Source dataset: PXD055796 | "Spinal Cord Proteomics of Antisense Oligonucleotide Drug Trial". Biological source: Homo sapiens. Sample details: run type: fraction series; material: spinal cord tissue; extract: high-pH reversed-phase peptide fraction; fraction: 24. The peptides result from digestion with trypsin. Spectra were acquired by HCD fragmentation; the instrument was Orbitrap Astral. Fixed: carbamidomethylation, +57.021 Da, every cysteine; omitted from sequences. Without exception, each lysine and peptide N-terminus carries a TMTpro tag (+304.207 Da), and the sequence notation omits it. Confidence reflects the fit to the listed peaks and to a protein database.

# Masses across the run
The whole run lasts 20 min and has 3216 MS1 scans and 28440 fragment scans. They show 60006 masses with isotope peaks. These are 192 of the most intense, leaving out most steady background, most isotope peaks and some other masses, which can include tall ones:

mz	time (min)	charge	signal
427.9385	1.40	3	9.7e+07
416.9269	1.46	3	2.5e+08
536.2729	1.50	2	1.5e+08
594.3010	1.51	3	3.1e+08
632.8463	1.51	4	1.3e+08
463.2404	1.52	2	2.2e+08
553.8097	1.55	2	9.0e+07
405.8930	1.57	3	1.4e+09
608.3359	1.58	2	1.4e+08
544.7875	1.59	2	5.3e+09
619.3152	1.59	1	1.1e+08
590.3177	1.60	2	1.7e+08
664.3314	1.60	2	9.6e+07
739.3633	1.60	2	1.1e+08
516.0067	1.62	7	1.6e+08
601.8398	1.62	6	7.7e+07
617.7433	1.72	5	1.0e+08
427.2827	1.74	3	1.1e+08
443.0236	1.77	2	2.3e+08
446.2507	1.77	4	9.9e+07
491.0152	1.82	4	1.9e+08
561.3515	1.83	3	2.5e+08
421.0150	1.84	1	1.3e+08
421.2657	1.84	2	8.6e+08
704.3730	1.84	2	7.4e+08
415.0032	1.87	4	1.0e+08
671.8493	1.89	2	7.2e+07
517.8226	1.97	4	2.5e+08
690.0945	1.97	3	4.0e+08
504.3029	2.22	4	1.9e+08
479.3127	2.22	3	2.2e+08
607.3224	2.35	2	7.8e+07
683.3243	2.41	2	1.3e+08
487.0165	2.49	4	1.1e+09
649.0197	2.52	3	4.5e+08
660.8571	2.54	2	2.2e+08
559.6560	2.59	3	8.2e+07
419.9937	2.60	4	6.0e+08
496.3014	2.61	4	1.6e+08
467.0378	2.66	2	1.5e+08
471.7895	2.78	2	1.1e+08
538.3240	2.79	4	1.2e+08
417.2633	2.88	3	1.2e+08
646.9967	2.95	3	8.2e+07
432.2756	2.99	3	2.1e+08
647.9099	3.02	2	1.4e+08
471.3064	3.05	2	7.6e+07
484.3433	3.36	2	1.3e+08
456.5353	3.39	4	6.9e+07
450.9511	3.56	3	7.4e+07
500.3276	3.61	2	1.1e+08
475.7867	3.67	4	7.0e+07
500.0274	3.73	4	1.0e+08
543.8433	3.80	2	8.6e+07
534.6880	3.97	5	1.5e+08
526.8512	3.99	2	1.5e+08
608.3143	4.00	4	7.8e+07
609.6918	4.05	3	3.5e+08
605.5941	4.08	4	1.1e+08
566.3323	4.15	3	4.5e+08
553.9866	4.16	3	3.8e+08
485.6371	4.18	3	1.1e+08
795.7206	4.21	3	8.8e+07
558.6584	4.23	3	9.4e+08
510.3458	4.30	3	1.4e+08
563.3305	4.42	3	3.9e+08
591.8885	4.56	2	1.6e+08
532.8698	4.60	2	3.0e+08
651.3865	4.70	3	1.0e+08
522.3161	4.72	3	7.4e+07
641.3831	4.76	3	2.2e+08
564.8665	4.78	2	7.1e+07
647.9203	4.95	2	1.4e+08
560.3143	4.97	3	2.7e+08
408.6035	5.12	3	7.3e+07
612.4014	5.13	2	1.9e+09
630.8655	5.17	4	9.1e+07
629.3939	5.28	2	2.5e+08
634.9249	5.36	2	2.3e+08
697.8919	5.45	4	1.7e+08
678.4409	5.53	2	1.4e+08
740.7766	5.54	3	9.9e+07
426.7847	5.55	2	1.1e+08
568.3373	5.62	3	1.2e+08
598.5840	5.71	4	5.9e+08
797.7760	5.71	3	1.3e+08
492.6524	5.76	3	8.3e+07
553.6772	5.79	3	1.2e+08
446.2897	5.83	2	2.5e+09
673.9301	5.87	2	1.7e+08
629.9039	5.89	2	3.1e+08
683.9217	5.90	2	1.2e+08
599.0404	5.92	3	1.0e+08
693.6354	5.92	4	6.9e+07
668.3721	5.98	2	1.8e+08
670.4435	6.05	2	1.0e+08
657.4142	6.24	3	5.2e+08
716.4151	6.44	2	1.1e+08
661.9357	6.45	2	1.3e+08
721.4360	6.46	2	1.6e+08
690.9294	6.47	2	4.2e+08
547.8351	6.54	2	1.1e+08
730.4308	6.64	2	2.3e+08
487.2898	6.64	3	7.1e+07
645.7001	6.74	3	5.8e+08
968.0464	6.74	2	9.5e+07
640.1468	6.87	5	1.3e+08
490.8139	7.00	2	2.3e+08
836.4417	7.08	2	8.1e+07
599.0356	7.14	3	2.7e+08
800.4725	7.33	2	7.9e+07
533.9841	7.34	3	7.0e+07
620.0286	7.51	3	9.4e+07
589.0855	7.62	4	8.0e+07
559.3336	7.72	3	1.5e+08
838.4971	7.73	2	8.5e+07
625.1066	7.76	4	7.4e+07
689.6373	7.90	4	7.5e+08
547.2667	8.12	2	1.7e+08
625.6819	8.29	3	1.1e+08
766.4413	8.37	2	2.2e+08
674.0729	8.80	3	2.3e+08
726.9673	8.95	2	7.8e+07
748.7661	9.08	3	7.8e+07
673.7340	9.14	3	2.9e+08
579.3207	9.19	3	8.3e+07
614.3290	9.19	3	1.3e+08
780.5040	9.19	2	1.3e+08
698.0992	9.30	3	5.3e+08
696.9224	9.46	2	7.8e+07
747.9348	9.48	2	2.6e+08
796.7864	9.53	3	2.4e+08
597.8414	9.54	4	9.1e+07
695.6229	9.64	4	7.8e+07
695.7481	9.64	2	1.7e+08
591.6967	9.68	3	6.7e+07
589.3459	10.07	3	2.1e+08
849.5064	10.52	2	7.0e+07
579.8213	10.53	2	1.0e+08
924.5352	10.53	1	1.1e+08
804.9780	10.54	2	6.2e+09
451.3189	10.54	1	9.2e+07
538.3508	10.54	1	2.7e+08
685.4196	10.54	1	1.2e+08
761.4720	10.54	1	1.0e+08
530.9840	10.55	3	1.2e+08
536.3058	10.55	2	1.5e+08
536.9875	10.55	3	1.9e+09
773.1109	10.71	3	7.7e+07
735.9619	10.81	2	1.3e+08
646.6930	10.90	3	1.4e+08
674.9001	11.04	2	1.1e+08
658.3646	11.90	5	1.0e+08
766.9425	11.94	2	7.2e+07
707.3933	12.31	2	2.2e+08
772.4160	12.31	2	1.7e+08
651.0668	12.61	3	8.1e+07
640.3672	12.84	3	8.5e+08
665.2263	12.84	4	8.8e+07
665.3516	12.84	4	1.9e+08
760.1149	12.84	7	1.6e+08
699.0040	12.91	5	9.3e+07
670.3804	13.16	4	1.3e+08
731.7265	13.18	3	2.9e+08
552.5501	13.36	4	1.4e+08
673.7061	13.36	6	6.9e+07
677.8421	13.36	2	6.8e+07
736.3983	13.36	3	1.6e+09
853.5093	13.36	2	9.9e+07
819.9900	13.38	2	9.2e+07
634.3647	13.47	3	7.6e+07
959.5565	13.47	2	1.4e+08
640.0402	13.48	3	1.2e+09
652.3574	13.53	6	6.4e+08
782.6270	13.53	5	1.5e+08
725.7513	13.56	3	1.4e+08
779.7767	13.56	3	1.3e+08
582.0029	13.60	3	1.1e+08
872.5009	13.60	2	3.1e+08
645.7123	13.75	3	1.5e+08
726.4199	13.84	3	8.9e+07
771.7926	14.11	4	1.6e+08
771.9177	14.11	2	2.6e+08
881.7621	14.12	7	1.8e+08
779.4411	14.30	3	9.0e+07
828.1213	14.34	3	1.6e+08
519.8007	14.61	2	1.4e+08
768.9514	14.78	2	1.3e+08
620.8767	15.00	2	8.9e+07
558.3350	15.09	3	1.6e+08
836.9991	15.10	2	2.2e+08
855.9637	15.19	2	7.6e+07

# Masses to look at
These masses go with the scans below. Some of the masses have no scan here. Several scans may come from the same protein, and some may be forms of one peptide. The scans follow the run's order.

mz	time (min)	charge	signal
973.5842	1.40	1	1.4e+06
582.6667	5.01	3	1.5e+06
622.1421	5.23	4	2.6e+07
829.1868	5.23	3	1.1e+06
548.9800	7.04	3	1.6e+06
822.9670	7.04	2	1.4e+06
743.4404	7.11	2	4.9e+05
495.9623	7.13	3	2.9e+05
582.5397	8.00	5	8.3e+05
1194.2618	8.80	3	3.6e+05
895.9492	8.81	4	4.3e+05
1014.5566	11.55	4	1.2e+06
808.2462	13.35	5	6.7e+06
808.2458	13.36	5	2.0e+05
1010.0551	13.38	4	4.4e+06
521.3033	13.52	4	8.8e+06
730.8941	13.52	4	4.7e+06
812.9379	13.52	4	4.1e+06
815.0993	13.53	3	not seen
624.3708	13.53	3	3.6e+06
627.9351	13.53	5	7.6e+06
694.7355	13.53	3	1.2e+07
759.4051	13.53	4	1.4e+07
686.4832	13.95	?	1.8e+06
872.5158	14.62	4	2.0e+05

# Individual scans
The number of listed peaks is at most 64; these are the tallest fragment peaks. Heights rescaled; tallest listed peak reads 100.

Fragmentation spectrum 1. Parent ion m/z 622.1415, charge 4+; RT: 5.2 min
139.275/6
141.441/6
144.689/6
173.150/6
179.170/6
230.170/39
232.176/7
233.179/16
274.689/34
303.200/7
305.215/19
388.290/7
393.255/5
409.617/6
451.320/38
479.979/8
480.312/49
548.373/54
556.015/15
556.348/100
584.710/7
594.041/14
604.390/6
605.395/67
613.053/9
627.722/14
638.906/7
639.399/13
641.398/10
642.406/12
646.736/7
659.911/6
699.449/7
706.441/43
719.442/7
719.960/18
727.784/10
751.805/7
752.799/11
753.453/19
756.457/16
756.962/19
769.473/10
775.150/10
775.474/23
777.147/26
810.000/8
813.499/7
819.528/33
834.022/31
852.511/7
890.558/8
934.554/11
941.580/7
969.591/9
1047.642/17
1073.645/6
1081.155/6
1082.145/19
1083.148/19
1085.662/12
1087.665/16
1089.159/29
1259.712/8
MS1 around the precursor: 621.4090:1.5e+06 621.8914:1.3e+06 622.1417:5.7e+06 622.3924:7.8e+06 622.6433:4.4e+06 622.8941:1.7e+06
Peak assignments:
y1 +K 451.320
y2 +P 548.373
y2^2+ 274.689
y3 +G 605.395
y3^2+ 303.200
y4 +T 706.441
y5 +I 819.528
y6 +D 934.554
y7 +I 1047.642
y9 +PD 1259.712
b3^3+ +GKK 409.617
b5^2+ +PD 719.960
b5^3+ 480.312
b7^2+ +ID 834.022
b7^3+ 556.348
b8^2+ +I 890.558
b8^3+ 594.041
b9^3+ +T 627.722
b10^2+ +G 969.591
b10^3+ 646.736
tag ion 305.215
Peptide matches:
#1 GKKPDIDITGPK [0.99]

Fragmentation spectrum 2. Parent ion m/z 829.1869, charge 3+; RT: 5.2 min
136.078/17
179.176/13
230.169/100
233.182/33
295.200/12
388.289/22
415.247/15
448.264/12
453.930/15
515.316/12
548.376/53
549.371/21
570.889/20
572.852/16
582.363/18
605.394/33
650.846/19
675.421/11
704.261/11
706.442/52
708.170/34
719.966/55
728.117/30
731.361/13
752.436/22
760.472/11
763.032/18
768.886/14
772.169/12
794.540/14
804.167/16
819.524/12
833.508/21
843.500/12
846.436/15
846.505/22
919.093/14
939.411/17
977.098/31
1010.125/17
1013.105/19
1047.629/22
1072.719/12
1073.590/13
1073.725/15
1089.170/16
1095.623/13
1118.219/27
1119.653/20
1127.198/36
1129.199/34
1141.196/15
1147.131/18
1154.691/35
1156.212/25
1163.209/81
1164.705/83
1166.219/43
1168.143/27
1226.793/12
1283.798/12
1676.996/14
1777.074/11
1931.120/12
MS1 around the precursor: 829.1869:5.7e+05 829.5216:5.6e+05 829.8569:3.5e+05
The same neutral mass as scan 1, at another charge and at about the same time. Shared peaks include that scan's b5^2+, y2, y3, y4, y5 and y7.
Peak assignments:
y2 +PK 548.376
y3 +G 605.394
y4 +T 706.442
y5 +I 819.524
y7 +ID 1047.629
y10^2+ +KPD 846.505
b2 +GK 794.540
b5^2+ +KPD 719.966
y7-H2O^2+ 515.316
Peptide matches:
#1 GKKPDIDITGPK [0.99]

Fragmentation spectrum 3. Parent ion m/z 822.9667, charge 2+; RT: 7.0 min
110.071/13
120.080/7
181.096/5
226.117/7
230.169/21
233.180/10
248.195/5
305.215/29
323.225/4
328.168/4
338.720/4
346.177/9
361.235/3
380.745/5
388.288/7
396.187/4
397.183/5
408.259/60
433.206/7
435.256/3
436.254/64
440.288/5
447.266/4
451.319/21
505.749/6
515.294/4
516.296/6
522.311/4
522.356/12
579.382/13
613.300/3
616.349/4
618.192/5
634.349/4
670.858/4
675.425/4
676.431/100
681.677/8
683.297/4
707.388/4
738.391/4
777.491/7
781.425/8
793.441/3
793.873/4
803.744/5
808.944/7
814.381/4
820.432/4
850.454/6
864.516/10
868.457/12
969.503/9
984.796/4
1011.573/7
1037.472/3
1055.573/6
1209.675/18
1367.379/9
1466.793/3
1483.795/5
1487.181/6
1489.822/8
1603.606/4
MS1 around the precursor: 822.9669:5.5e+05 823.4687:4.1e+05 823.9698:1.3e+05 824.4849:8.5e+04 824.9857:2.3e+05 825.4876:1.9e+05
Peak assignments:
y1 +K 451.319
y2 +A 522.356
y3 +G 579.382
y4 +P 676.431
y5 +T 777.491
y6 +S 864.516
y7 +F 1011.573
y9 +PT 1209.675
b1 +M 436.254
b3 +PT 634.349
b4 +F 781.425
b5 +S 868.457
b6 +T 969.503
b2-H2O 515.294
b3-H2O 616.349
b5-H2O 850.454
a1 408.259
PGA internal 226.117
PTF-H2O internal 328.168
PTF internal 346.177
PTFS internal 433.206
imm(F) 120.080
tag ion 305.215
Peptide matches:
#1 MPTFSTPGAK [0.99]

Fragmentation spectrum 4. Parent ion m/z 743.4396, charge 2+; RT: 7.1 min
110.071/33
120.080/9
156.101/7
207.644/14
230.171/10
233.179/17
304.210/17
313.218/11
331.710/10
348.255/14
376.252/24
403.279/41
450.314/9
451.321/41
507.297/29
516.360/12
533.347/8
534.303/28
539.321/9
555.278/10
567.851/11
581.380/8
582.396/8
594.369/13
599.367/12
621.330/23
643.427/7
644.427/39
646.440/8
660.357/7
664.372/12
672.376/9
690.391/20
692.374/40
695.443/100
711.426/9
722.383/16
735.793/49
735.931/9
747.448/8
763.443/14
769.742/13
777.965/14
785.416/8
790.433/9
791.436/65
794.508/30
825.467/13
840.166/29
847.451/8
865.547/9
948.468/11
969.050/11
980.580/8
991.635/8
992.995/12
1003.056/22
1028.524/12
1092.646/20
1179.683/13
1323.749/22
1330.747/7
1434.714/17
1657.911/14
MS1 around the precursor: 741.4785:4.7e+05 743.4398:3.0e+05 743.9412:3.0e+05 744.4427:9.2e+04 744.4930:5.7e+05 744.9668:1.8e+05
Peak assignments:
y1 +K 451.321
y3 +PF 695.443
y4 +V 794.508
y5 +A 865.547
b1 +A 376.252
b2 +M 507.297
b4 +GG 621.330
b5 +A 692.374
b6 +V 791.436
a1 348.255
a6 763.443
imm(F) 120.080
Peptide matches:
#1 AMGGAVPFK [0.99]

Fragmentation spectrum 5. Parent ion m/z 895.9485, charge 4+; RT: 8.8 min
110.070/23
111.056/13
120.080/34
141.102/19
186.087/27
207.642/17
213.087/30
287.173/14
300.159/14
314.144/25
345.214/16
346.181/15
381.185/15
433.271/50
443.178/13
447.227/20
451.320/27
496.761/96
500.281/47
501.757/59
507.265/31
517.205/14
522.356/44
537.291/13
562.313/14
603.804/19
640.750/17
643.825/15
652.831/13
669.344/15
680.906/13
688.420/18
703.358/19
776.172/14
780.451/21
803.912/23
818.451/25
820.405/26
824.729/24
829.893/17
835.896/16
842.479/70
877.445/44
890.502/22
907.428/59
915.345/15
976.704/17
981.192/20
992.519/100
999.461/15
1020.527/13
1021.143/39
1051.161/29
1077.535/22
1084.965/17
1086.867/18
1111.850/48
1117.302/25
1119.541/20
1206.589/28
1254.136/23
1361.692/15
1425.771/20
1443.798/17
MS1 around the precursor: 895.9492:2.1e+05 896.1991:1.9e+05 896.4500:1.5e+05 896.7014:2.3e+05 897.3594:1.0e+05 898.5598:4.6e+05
Peak assignments:
y1 +K 451.320
y2 +A 522.356
y6 992.519
y6^2+ 496.761
b1 +Q 433.271
b2 +E 562.313
b4 +EE 820.405
b5 +S 907.428
b7 +LG 1077.535
y7-H2O^2+ 537.291
NAQ internal 314.144
Peptide matches:
#1 QEEESLGQVTDQVEVNAQNSVPDEEAK [0.90]

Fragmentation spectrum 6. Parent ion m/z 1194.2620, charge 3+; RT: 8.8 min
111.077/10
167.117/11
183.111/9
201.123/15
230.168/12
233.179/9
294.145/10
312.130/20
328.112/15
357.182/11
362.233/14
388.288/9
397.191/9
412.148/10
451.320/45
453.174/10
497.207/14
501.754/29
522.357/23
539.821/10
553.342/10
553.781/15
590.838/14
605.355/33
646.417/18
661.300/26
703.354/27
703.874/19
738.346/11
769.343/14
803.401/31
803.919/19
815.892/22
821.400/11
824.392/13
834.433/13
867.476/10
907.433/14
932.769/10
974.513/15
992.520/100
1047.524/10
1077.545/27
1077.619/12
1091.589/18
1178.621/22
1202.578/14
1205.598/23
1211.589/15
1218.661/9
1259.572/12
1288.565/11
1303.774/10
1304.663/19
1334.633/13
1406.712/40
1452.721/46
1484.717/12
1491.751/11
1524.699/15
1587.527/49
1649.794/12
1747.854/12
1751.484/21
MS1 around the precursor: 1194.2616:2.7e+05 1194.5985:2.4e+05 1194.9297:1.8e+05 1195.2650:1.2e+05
The same neutral mass as scan 5, in a different charge state and at about the same time. The peaks in common include that scan's b5, b7, y1, y2 and y6.
Peak assignments:
y1 +K 451.320
y2 +A 522.357
y6 992.520
y7 +V 1091.589
y8 +S 1178.621
y11 +AQN 1491.751
y12^2+ +N 803.401
b5 907.433
b7 +LG 1077.545
b8 +Q 1205.598
b9 +V 1304.663
b13 1747.854
y6-H2O 974.513
Peptide matches:
#1 QEEESLGQVTDQVEVNAQNSVPDEEAK [0.90]

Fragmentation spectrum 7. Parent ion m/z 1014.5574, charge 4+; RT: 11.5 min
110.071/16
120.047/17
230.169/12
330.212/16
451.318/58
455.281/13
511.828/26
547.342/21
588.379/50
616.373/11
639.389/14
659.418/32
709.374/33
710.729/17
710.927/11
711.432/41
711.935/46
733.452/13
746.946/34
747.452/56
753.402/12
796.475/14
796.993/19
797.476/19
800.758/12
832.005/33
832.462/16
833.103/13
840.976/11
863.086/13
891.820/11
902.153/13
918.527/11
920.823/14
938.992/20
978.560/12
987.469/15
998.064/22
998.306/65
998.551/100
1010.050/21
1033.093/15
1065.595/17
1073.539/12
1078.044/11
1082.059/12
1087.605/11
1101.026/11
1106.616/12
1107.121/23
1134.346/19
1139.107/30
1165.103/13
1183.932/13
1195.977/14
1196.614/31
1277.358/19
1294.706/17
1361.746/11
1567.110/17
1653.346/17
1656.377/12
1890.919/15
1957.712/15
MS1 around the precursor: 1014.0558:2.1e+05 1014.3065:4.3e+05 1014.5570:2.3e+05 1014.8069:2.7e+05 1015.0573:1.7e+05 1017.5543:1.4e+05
Peak assignments:
y1 +K 451.318
y2 +H 588.379
y3 +A 659.418
y3^2+ 330.212
y4 +H 796.475
y5^2+ +L 455.281
y13^2+ 840.976
y17^2+ 1078.044
b4^2+ 511.828
b5^2+ +A 547.342
b8^2+ +LTN 711.432
b9^2+ +A 746.946
b11^2+ +VA 832.005
y13-NH3^2+ 832.462
imm(H) 110.071
b8^2+ M+1 711.935
b9^2+ M+1 747.452
y4 M+1 797.476
Peptide matches:
#1 KVADALTNAVAHVDDM[Oxidation]PNALSALSDLHAHK isolated at M+2 [0.75]
#2 KVADALTNAVAHVDDMP[Oxidation]NALSALSDLHAHK isolated at M+2 [0.05]

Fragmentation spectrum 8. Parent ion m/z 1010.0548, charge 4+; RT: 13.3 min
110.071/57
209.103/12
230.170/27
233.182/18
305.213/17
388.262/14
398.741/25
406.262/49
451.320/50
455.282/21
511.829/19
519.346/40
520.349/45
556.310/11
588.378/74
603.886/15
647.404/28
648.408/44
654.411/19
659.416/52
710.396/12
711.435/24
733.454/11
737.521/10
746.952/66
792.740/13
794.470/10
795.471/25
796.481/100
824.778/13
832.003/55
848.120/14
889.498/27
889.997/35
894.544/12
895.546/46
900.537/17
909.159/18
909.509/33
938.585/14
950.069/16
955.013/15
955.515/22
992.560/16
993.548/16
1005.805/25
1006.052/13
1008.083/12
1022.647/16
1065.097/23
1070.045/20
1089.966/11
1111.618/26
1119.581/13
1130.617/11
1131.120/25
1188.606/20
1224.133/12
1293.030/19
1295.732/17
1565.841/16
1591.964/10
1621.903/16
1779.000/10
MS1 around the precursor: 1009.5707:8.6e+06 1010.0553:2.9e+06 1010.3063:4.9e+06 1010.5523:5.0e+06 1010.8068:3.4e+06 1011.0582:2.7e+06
Peak assignments:
y1 +K 451.320
y2 +H 588.378
y3 +A 659.416
y4 +H 796.481
y4^2+ 398.741
y5^2+ +L 455.282
y7 +SD 1111.618
y7^2+ 556.310
y9 +AL 1295.732
y14^2+ 889.498
y15^2+ +M 955.013
y17^2+ +DD 1070.045
y18^2+ +V 1119.581
b1 +K 737.521
b4 +VAD 1022.647
b4^2+ 511.829
b6^2+ +AL 603.886
b7^2+ +T 654.411
b8^2+ +N 711.435
b9^2+ +A 746.952
b10 +V 1591.964
b11^2+ +A 832.003
b12^2+ +H 900.537
b13^2+ +V 950.069
b15^2+ +DD 1065.097
b15^3+ 710.396
b16^2+ +M 1130.617
b19^3+ +PNA 848.120
precursor-NH3^4+ 1005.805
AH internal 209.103
imm(H) 110.071
tag ion 305.213
y14^2+ M+1 889.997
y15^2+ M+1 955.515
precursor-NH3^4+ M+1 1006.052
b16^2+ M+1 1131.120
Peptide matches:
#1 KVADALTNAVAHVDDMPNALSALSDLHAHK [0.99]

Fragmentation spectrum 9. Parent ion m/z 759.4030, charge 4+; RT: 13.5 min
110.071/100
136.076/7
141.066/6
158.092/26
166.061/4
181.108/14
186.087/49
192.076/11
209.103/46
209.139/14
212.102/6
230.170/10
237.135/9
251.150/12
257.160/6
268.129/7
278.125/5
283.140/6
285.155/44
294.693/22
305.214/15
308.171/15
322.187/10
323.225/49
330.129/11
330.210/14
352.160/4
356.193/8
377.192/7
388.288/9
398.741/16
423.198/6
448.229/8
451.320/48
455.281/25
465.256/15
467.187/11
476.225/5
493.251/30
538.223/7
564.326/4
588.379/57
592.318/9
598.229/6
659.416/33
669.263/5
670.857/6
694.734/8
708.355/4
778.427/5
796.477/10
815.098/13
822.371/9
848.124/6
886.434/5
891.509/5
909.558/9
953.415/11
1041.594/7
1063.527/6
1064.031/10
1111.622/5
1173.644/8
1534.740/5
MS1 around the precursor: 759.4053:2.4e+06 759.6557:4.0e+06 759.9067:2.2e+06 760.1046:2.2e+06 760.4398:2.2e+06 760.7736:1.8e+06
Compared with scan 8, the neutral mass is about 1002.61 Da lighter. Shared peaks include scan 8's y1, y2, y3, y4, y4^2+, y5^2+ and y7.
Peak assignments:
y1 +K 451.320
y2 +H 588.379
y2^2+ 294.693
y3 +A 659.416
y3^2+ 330.210
y4 +H 796.477
y4^2+ 398.741
y5 +L 909.558
y5^2+ 455.281
y7 +SD 1111.622
b18^2+ 1063.527
PNA internal 283.140
VAH internal 308.171
LHA internal 322.187
VDD internal 330.129
HVD internal 352.160
AHVD internal 423.198
HVDD internal 467.187
imm(H) 110.071
tag ion 305.214
b18^2+ M+1 1064.031
Peptide matches:
#1 NAVAHVDDMPNALSALSDLHAHK [0.80]

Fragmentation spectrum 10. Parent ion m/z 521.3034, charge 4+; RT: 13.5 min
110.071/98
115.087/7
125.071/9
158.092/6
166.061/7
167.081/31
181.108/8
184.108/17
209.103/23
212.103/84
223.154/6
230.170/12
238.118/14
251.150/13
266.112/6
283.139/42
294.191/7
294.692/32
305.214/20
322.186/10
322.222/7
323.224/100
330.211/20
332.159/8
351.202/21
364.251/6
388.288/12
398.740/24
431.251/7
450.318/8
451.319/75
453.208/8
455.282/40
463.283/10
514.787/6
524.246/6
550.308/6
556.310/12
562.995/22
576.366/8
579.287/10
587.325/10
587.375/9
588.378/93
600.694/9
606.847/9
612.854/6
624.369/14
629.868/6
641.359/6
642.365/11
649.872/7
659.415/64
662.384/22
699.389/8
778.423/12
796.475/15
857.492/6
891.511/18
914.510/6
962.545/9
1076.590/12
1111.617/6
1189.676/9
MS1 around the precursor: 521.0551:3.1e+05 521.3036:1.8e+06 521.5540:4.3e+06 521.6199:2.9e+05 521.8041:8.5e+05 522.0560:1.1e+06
Against scan 8, the neutral mass is about 1955.01 Da lighter. Recurring here: scan 8's y1, y2, y3, y4, y4^2+, y5^2+, y7 and y7^2+.
Peak assignments:
y1 +K 451.319
y2 +H 588.378
y2^2+ 294.692
y3 +A 659.415
y3^2+ 330.211
y4 +H 796.475
y4^2+ 398.740
y5^2+ +L 455.282
y7 +SD 1111.617
y7^2+ 556.310
y8^2+ +L 612.854
LHA internal 322.186
SDLH internal 453.208
imm(H) 110.071
tag ion 305.214
Peptide matches:
#1 PNALSALSDLHAHK [0.99]

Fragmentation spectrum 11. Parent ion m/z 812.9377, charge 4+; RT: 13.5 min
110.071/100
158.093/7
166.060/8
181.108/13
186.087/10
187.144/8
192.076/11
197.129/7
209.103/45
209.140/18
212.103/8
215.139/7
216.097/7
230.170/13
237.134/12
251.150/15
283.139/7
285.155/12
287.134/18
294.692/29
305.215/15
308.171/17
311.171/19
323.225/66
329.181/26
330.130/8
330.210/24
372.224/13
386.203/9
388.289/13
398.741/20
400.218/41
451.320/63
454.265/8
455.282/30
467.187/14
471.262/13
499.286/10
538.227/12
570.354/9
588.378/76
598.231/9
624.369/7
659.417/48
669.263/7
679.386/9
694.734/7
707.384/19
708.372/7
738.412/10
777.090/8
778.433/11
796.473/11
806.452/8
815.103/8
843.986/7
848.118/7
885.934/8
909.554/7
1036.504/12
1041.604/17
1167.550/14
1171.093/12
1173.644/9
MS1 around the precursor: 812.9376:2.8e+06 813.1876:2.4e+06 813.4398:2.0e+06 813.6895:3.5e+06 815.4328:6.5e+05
Against scan 8, this peptide measures about 788.47 Da lighter. The peaks in common include scan 8's y1, y2, y3, y4, y4^2+ and y5^2+.
Peak assignments:
y1 +K 451.320
y2 +H 588.378
y2^2+ 294.692
y3 +A 659.417
y3^2+ 330.210
y4 +H 796.473
y4^2+ 398.741
y5 +L 909.554
y5^2+ 455.282
y11^3+ 499.286
PNA internal 283.139
NAV internal 285.155
TNA internal 287.134
VAH internal 308.171
VDD internal 330.130
TNAV internal 386.203
HVDD internal 467.187
imm(H) 110.071
tag ion 305.215
Peptide matches:
#1 LTNAVAHVDDMPNALSALSDLHAHK [0.85]

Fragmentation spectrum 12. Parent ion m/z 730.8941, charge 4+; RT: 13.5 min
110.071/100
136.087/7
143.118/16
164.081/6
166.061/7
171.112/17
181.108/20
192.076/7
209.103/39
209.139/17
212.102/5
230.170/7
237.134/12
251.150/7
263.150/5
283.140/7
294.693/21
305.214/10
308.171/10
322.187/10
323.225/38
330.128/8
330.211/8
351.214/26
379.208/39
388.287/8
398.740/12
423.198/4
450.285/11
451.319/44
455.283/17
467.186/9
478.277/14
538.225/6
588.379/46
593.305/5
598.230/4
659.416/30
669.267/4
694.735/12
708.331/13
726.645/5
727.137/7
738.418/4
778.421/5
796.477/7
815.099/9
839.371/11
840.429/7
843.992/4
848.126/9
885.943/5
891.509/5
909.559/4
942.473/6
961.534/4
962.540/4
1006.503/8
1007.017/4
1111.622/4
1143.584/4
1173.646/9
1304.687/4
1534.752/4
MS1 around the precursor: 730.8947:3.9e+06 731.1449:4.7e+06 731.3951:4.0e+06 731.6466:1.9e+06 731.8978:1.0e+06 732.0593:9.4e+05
Relative to scan 11, this peptide measures about 328.17 Da lighter. The two peak together, so the shorter may have broken off the longer in the ion source. Shared peaks include that scan's y2, y2^2+, y3, y3^2+, y4, y4^2+, y5 and y5^2+.
Peak assignments:
y1 +K 451.319
y2 +H 588.379
y2^2+ 294.693
y3 +A 659.416
y3^2+ 330.211
y4 +H 796.477
y4^2+ 398.740
y5 +L 909.559
y5^2+ 455.283
y7 +SD 1111.622
b8 1143.584
b17^2+ 1006.503
b14-NH3^2+ 840.429
precursor-NH3^4+ 726.645
PNA internal 283.140
VAH internal 308.171
LHA internal 322.187
VDD internal 330.128
AHVD internal 423.198
HVDD internal 467.186
imm(H) 110.071
tag ion 305.214
Peptide matches:
#1 AVAHVDDMPNALSALSDLHAHK [0.90]

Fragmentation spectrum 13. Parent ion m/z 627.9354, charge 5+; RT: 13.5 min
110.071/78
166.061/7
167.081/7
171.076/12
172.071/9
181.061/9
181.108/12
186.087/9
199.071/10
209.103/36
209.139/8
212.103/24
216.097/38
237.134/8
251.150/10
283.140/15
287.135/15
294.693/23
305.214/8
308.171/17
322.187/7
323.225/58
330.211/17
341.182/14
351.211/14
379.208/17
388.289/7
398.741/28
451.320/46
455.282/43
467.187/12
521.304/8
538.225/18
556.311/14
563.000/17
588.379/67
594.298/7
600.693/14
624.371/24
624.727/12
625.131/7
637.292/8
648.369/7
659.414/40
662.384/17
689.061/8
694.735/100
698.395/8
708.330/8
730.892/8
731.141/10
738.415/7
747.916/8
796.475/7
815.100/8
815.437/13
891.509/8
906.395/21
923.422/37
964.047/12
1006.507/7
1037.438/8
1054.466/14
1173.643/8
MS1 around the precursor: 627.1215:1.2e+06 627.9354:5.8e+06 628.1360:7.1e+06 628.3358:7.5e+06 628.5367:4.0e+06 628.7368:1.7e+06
Compared with scan 11, this peptide measures about 113.08 Da lighter. The two peak together, so the shorter may have broken off the longer in the ion source. The peaks in common include scan 11's y1, y2, y2^2+, y3, y3^2+, y4, y4^2+ and y5^2+.
Peak assignments:
y1 +K 451.320
y2 +H 588.379
y2^2+ 294.693
y3 +A 659.414
y3^2+ 330.211
y4 +H 796.475
y4^2+ 398.741
y5^2+ +L 455.282
y7^2+ +SD 556.311
y9^2+ +AL 648.369
PNA internal 283.140
VAH internal 308.171
LHA internal 322.187
AVAH internal 379.208
HVDD internal 467.187
imm(H) 110.071
tag ion 305.214
Peptide matches:
#1 TNAVAHVDDMPNALSALSDLHAHK [0.80]

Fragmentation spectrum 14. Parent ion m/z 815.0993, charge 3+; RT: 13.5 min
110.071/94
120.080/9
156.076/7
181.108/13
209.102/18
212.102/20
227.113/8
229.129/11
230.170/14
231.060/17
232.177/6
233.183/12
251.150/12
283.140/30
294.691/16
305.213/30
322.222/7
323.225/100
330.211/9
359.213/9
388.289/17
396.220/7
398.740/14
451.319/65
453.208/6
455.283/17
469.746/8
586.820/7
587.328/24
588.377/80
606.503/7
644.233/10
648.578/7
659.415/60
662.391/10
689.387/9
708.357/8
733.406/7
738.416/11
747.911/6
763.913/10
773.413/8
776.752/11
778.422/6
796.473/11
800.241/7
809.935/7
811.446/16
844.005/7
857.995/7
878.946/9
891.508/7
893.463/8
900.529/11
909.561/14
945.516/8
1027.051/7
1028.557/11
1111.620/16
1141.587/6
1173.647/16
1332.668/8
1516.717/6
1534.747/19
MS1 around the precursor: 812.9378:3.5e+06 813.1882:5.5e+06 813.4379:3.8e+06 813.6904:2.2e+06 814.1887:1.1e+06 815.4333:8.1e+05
Against scan 10, the neutral mass is about 361.09 Da heavier. Recurring here: scan 10's y2, y2^2+, y3, y3^2+, y4, y4^2+, y5^2+ and y7.
Peak assignments:
y1 +K 451.319
y2 +H 588.377
y2^2+ 294.691
y3 +A 659.415
y3^2+ 330.211
y4 +H 796.473
y4^2+ 398.740
y5 +L 909.561
y5^2+ 455.283
y7 +SD 1111.620
b10 1332.668
b12 +SD 1534.747
b12-H2O 1516.717
HA-CO internal 181.108
HA internal 209.102
PN internal 212.102
LH internal 251.150
PNA internal 283.140
PNAL internal 396.220
SDLH internal 453.208
imm(H) 110.071
tag ion 305.213
Peptide matches:
#1 DDMPNALSALSDLHAHK [0.75]

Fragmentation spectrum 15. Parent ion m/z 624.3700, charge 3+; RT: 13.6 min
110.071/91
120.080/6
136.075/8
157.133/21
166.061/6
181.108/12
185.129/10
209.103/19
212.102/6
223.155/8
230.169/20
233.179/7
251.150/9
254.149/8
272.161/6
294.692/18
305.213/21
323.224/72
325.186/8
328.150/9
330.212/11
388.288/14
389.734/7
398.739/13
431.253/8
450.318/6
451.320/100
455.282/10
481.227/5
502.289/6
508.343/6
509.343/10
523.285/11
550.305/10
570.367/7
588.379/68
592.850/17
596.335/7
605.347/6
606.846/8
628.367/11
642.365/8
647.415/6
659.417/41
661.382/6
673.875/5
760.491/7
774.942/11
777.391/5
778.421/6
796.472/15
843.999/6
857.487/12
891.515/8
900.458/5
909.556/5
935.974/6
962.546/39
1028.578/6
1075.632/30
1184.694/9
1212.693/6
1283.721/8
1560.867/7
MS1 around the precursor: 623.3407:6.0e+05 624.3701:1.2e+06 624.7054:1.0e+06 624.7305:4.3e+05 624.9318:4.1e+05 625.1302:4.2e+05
Against scan 10, the neutral mass is about 211.10 Da lighter. The two peak together, so the shorter may have broken off the longer in the ion source. Shared peaks include scan 10's y1, y2, y2^2+, y3, y3^2+, y4, y4^2+ and y5^2+.
Peak assignments:
y1 +K 451.320
y2 +H 588.379
y2^2+ 294.692
y3 +A 659.417
y3^2+ 330.212
y4 +H 796.472
y4^2+ 398.739
y5 +L 909.556
y5^2+ 455.282
b5 760.491
b7 +SD 962.546
b8 +L 1075.632
b9 +H 1212.693
b9^2+ 606.846
b10 +A 1283.721
b10^2+ 642.365
y2-H2O 570.367
a9 1184.694
AL-CO internal 157.133
HA-CO internal 181.108
AL internal 185.129
HA internal 209.103
LH-CO internal 223.155
LH internal 251.150
LSA-H2O internal 254.149
LSA internal 272.161
imm(H) 110.071
tag ion 305.213
Peptide matches:
#1 ALSALSDLHAHK [0.99]

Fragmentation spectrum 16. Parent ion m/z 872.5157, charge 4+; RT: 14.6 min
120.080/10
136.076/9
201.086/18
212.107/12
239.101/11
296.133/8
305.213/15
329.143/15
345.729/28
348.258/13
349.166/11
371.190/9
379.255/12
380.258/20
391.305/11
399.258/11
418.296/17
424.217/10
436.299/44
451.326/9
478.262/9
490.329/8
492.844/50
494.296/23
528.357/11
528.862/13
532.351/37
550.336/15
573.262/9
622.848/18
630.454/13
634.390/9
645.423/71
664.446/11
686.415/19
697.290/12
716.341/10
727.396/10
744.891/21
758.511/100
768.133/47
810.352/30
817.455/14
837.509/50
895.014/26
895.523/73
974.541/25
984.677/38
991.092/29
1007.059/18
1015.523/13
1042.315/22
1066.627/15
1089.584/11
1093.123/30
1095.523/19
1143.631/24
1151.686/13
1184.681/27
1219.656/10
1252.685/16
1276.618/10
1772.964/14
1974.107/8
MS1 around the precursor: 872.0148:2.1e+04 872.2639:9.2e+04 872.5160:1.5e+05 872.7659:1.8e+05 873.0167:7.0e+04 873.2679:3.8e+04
Peak assignments:
y1 +K 451.326
y6 974.541
y8 +PI 1184.681
y10^2+ +GK 837.509
y11^2+ +N[Deamidated] 895.014
b1 +L 418.296
b2 +N 532.351
b3 +I 645.423
b4 +I 758.511
b6 +II 984.677
AEGA internal 329.143
IAEG internal 371.190
imm(Y) 136.076
tag ion 305.213
y11^2+ M+1 895.523
Peptide matches:
#1 LNIIIIAEGAIDRN[Deamidated]GKPISSSYVK isolated at M+2 [0.90]

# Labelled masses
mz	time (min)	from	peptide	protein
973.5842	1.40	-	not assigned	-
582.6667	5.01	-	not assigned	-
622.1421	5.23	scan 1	GKKPDIDITGPK	AHNAK
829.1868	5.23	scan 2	GKKPDIDITGPK	AHNAK
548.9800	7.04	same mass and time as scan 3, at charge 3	MPTFSTPGAK	AHNAK
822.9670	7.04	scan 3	MPTFSTPGAK	AHNAK
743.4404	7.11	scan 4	AMGGAVPFK	PSPH
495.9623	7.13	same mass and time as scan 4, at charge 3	AMGGAVPFK	PSPH
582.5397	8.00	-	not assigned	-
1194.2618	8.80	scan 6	QEEESLGQVTDQVEVNAQNSVPDEEAK	CALD1
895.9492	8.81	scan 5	QEEESLGQVTDQVEVNAQNSVPDEEAK	CALD1
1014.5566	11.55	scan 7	KVADALTNAVAHVDDM[Oxidation]PNALSALSDLHAHK isolated at M+2 (site uncertain)	HBA1 (or a close relative)
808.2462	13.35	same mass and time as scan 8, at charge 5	KVADALTNAVAHVDDMPNALSALSDLHAHK	HBA1 (or a close relative)
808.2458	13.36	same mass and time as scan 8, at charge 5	KVADALTNAVAHVDDMPNALSALSDLHAHK	HBA1 (or a close relative)
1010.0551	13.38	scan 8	KVADALTNAVAHVDDMPNALSALSDLHAHK	HBA1 (or a close relative)
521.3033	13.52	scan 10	PNALSALSDLHAHK	HBA1 (or a close relative)
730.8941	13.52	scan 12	AVAHVDDMPNALSALSDLHAHK	HBA1 (or a close relative)
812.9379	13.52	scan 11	LTNAVAHVDDMPNALSALSDLHAHK	HBA1 (or a close relative)
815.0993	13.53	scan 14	DDMPNALSALSDLHAHK (uncertain)	HBA1 (or a close relative), if the peptide is right
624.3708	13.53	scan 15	ALSALSDLHAHK	HBA1 (or a close relative)
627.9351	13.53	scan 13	TNAVAHVDDMPNALSALSDLHAHK (uncertain)	HBA1 (or a close relative), if the peptide is right
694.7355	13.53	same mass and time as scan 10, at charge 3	PNALSALSDLHAHK	HBA1 (or a close relative)
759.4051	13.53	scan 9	NAVAHVDDMPNALSALSDLHAHK (uncertain)	HBA1 (or a close relative), if the peptide is right
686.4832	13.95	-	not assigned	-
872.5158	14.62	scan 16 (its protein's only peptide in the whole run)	LNIIIIAEGAIDRN[Deamidated]GKPISSSYVK isolated at M+2	PFKL (rests on one peptide)

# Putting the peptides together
- Scans 1, 2 and 3: 2 peptides of Neuroblast differentiation-associated protein AHNAK (AHNAK, Q09666). These scans cover residues 633-642 and 3373-3384 of its 5890 residues.
- Scans 7, 8, 10, 11, 12 and 15: 5 peptides of Hemoglobin subunit alpha (HBA1, P69905). These scans cover residues 62-91 of its 142 residues. Scans 9, 13 and 14 may belong here too.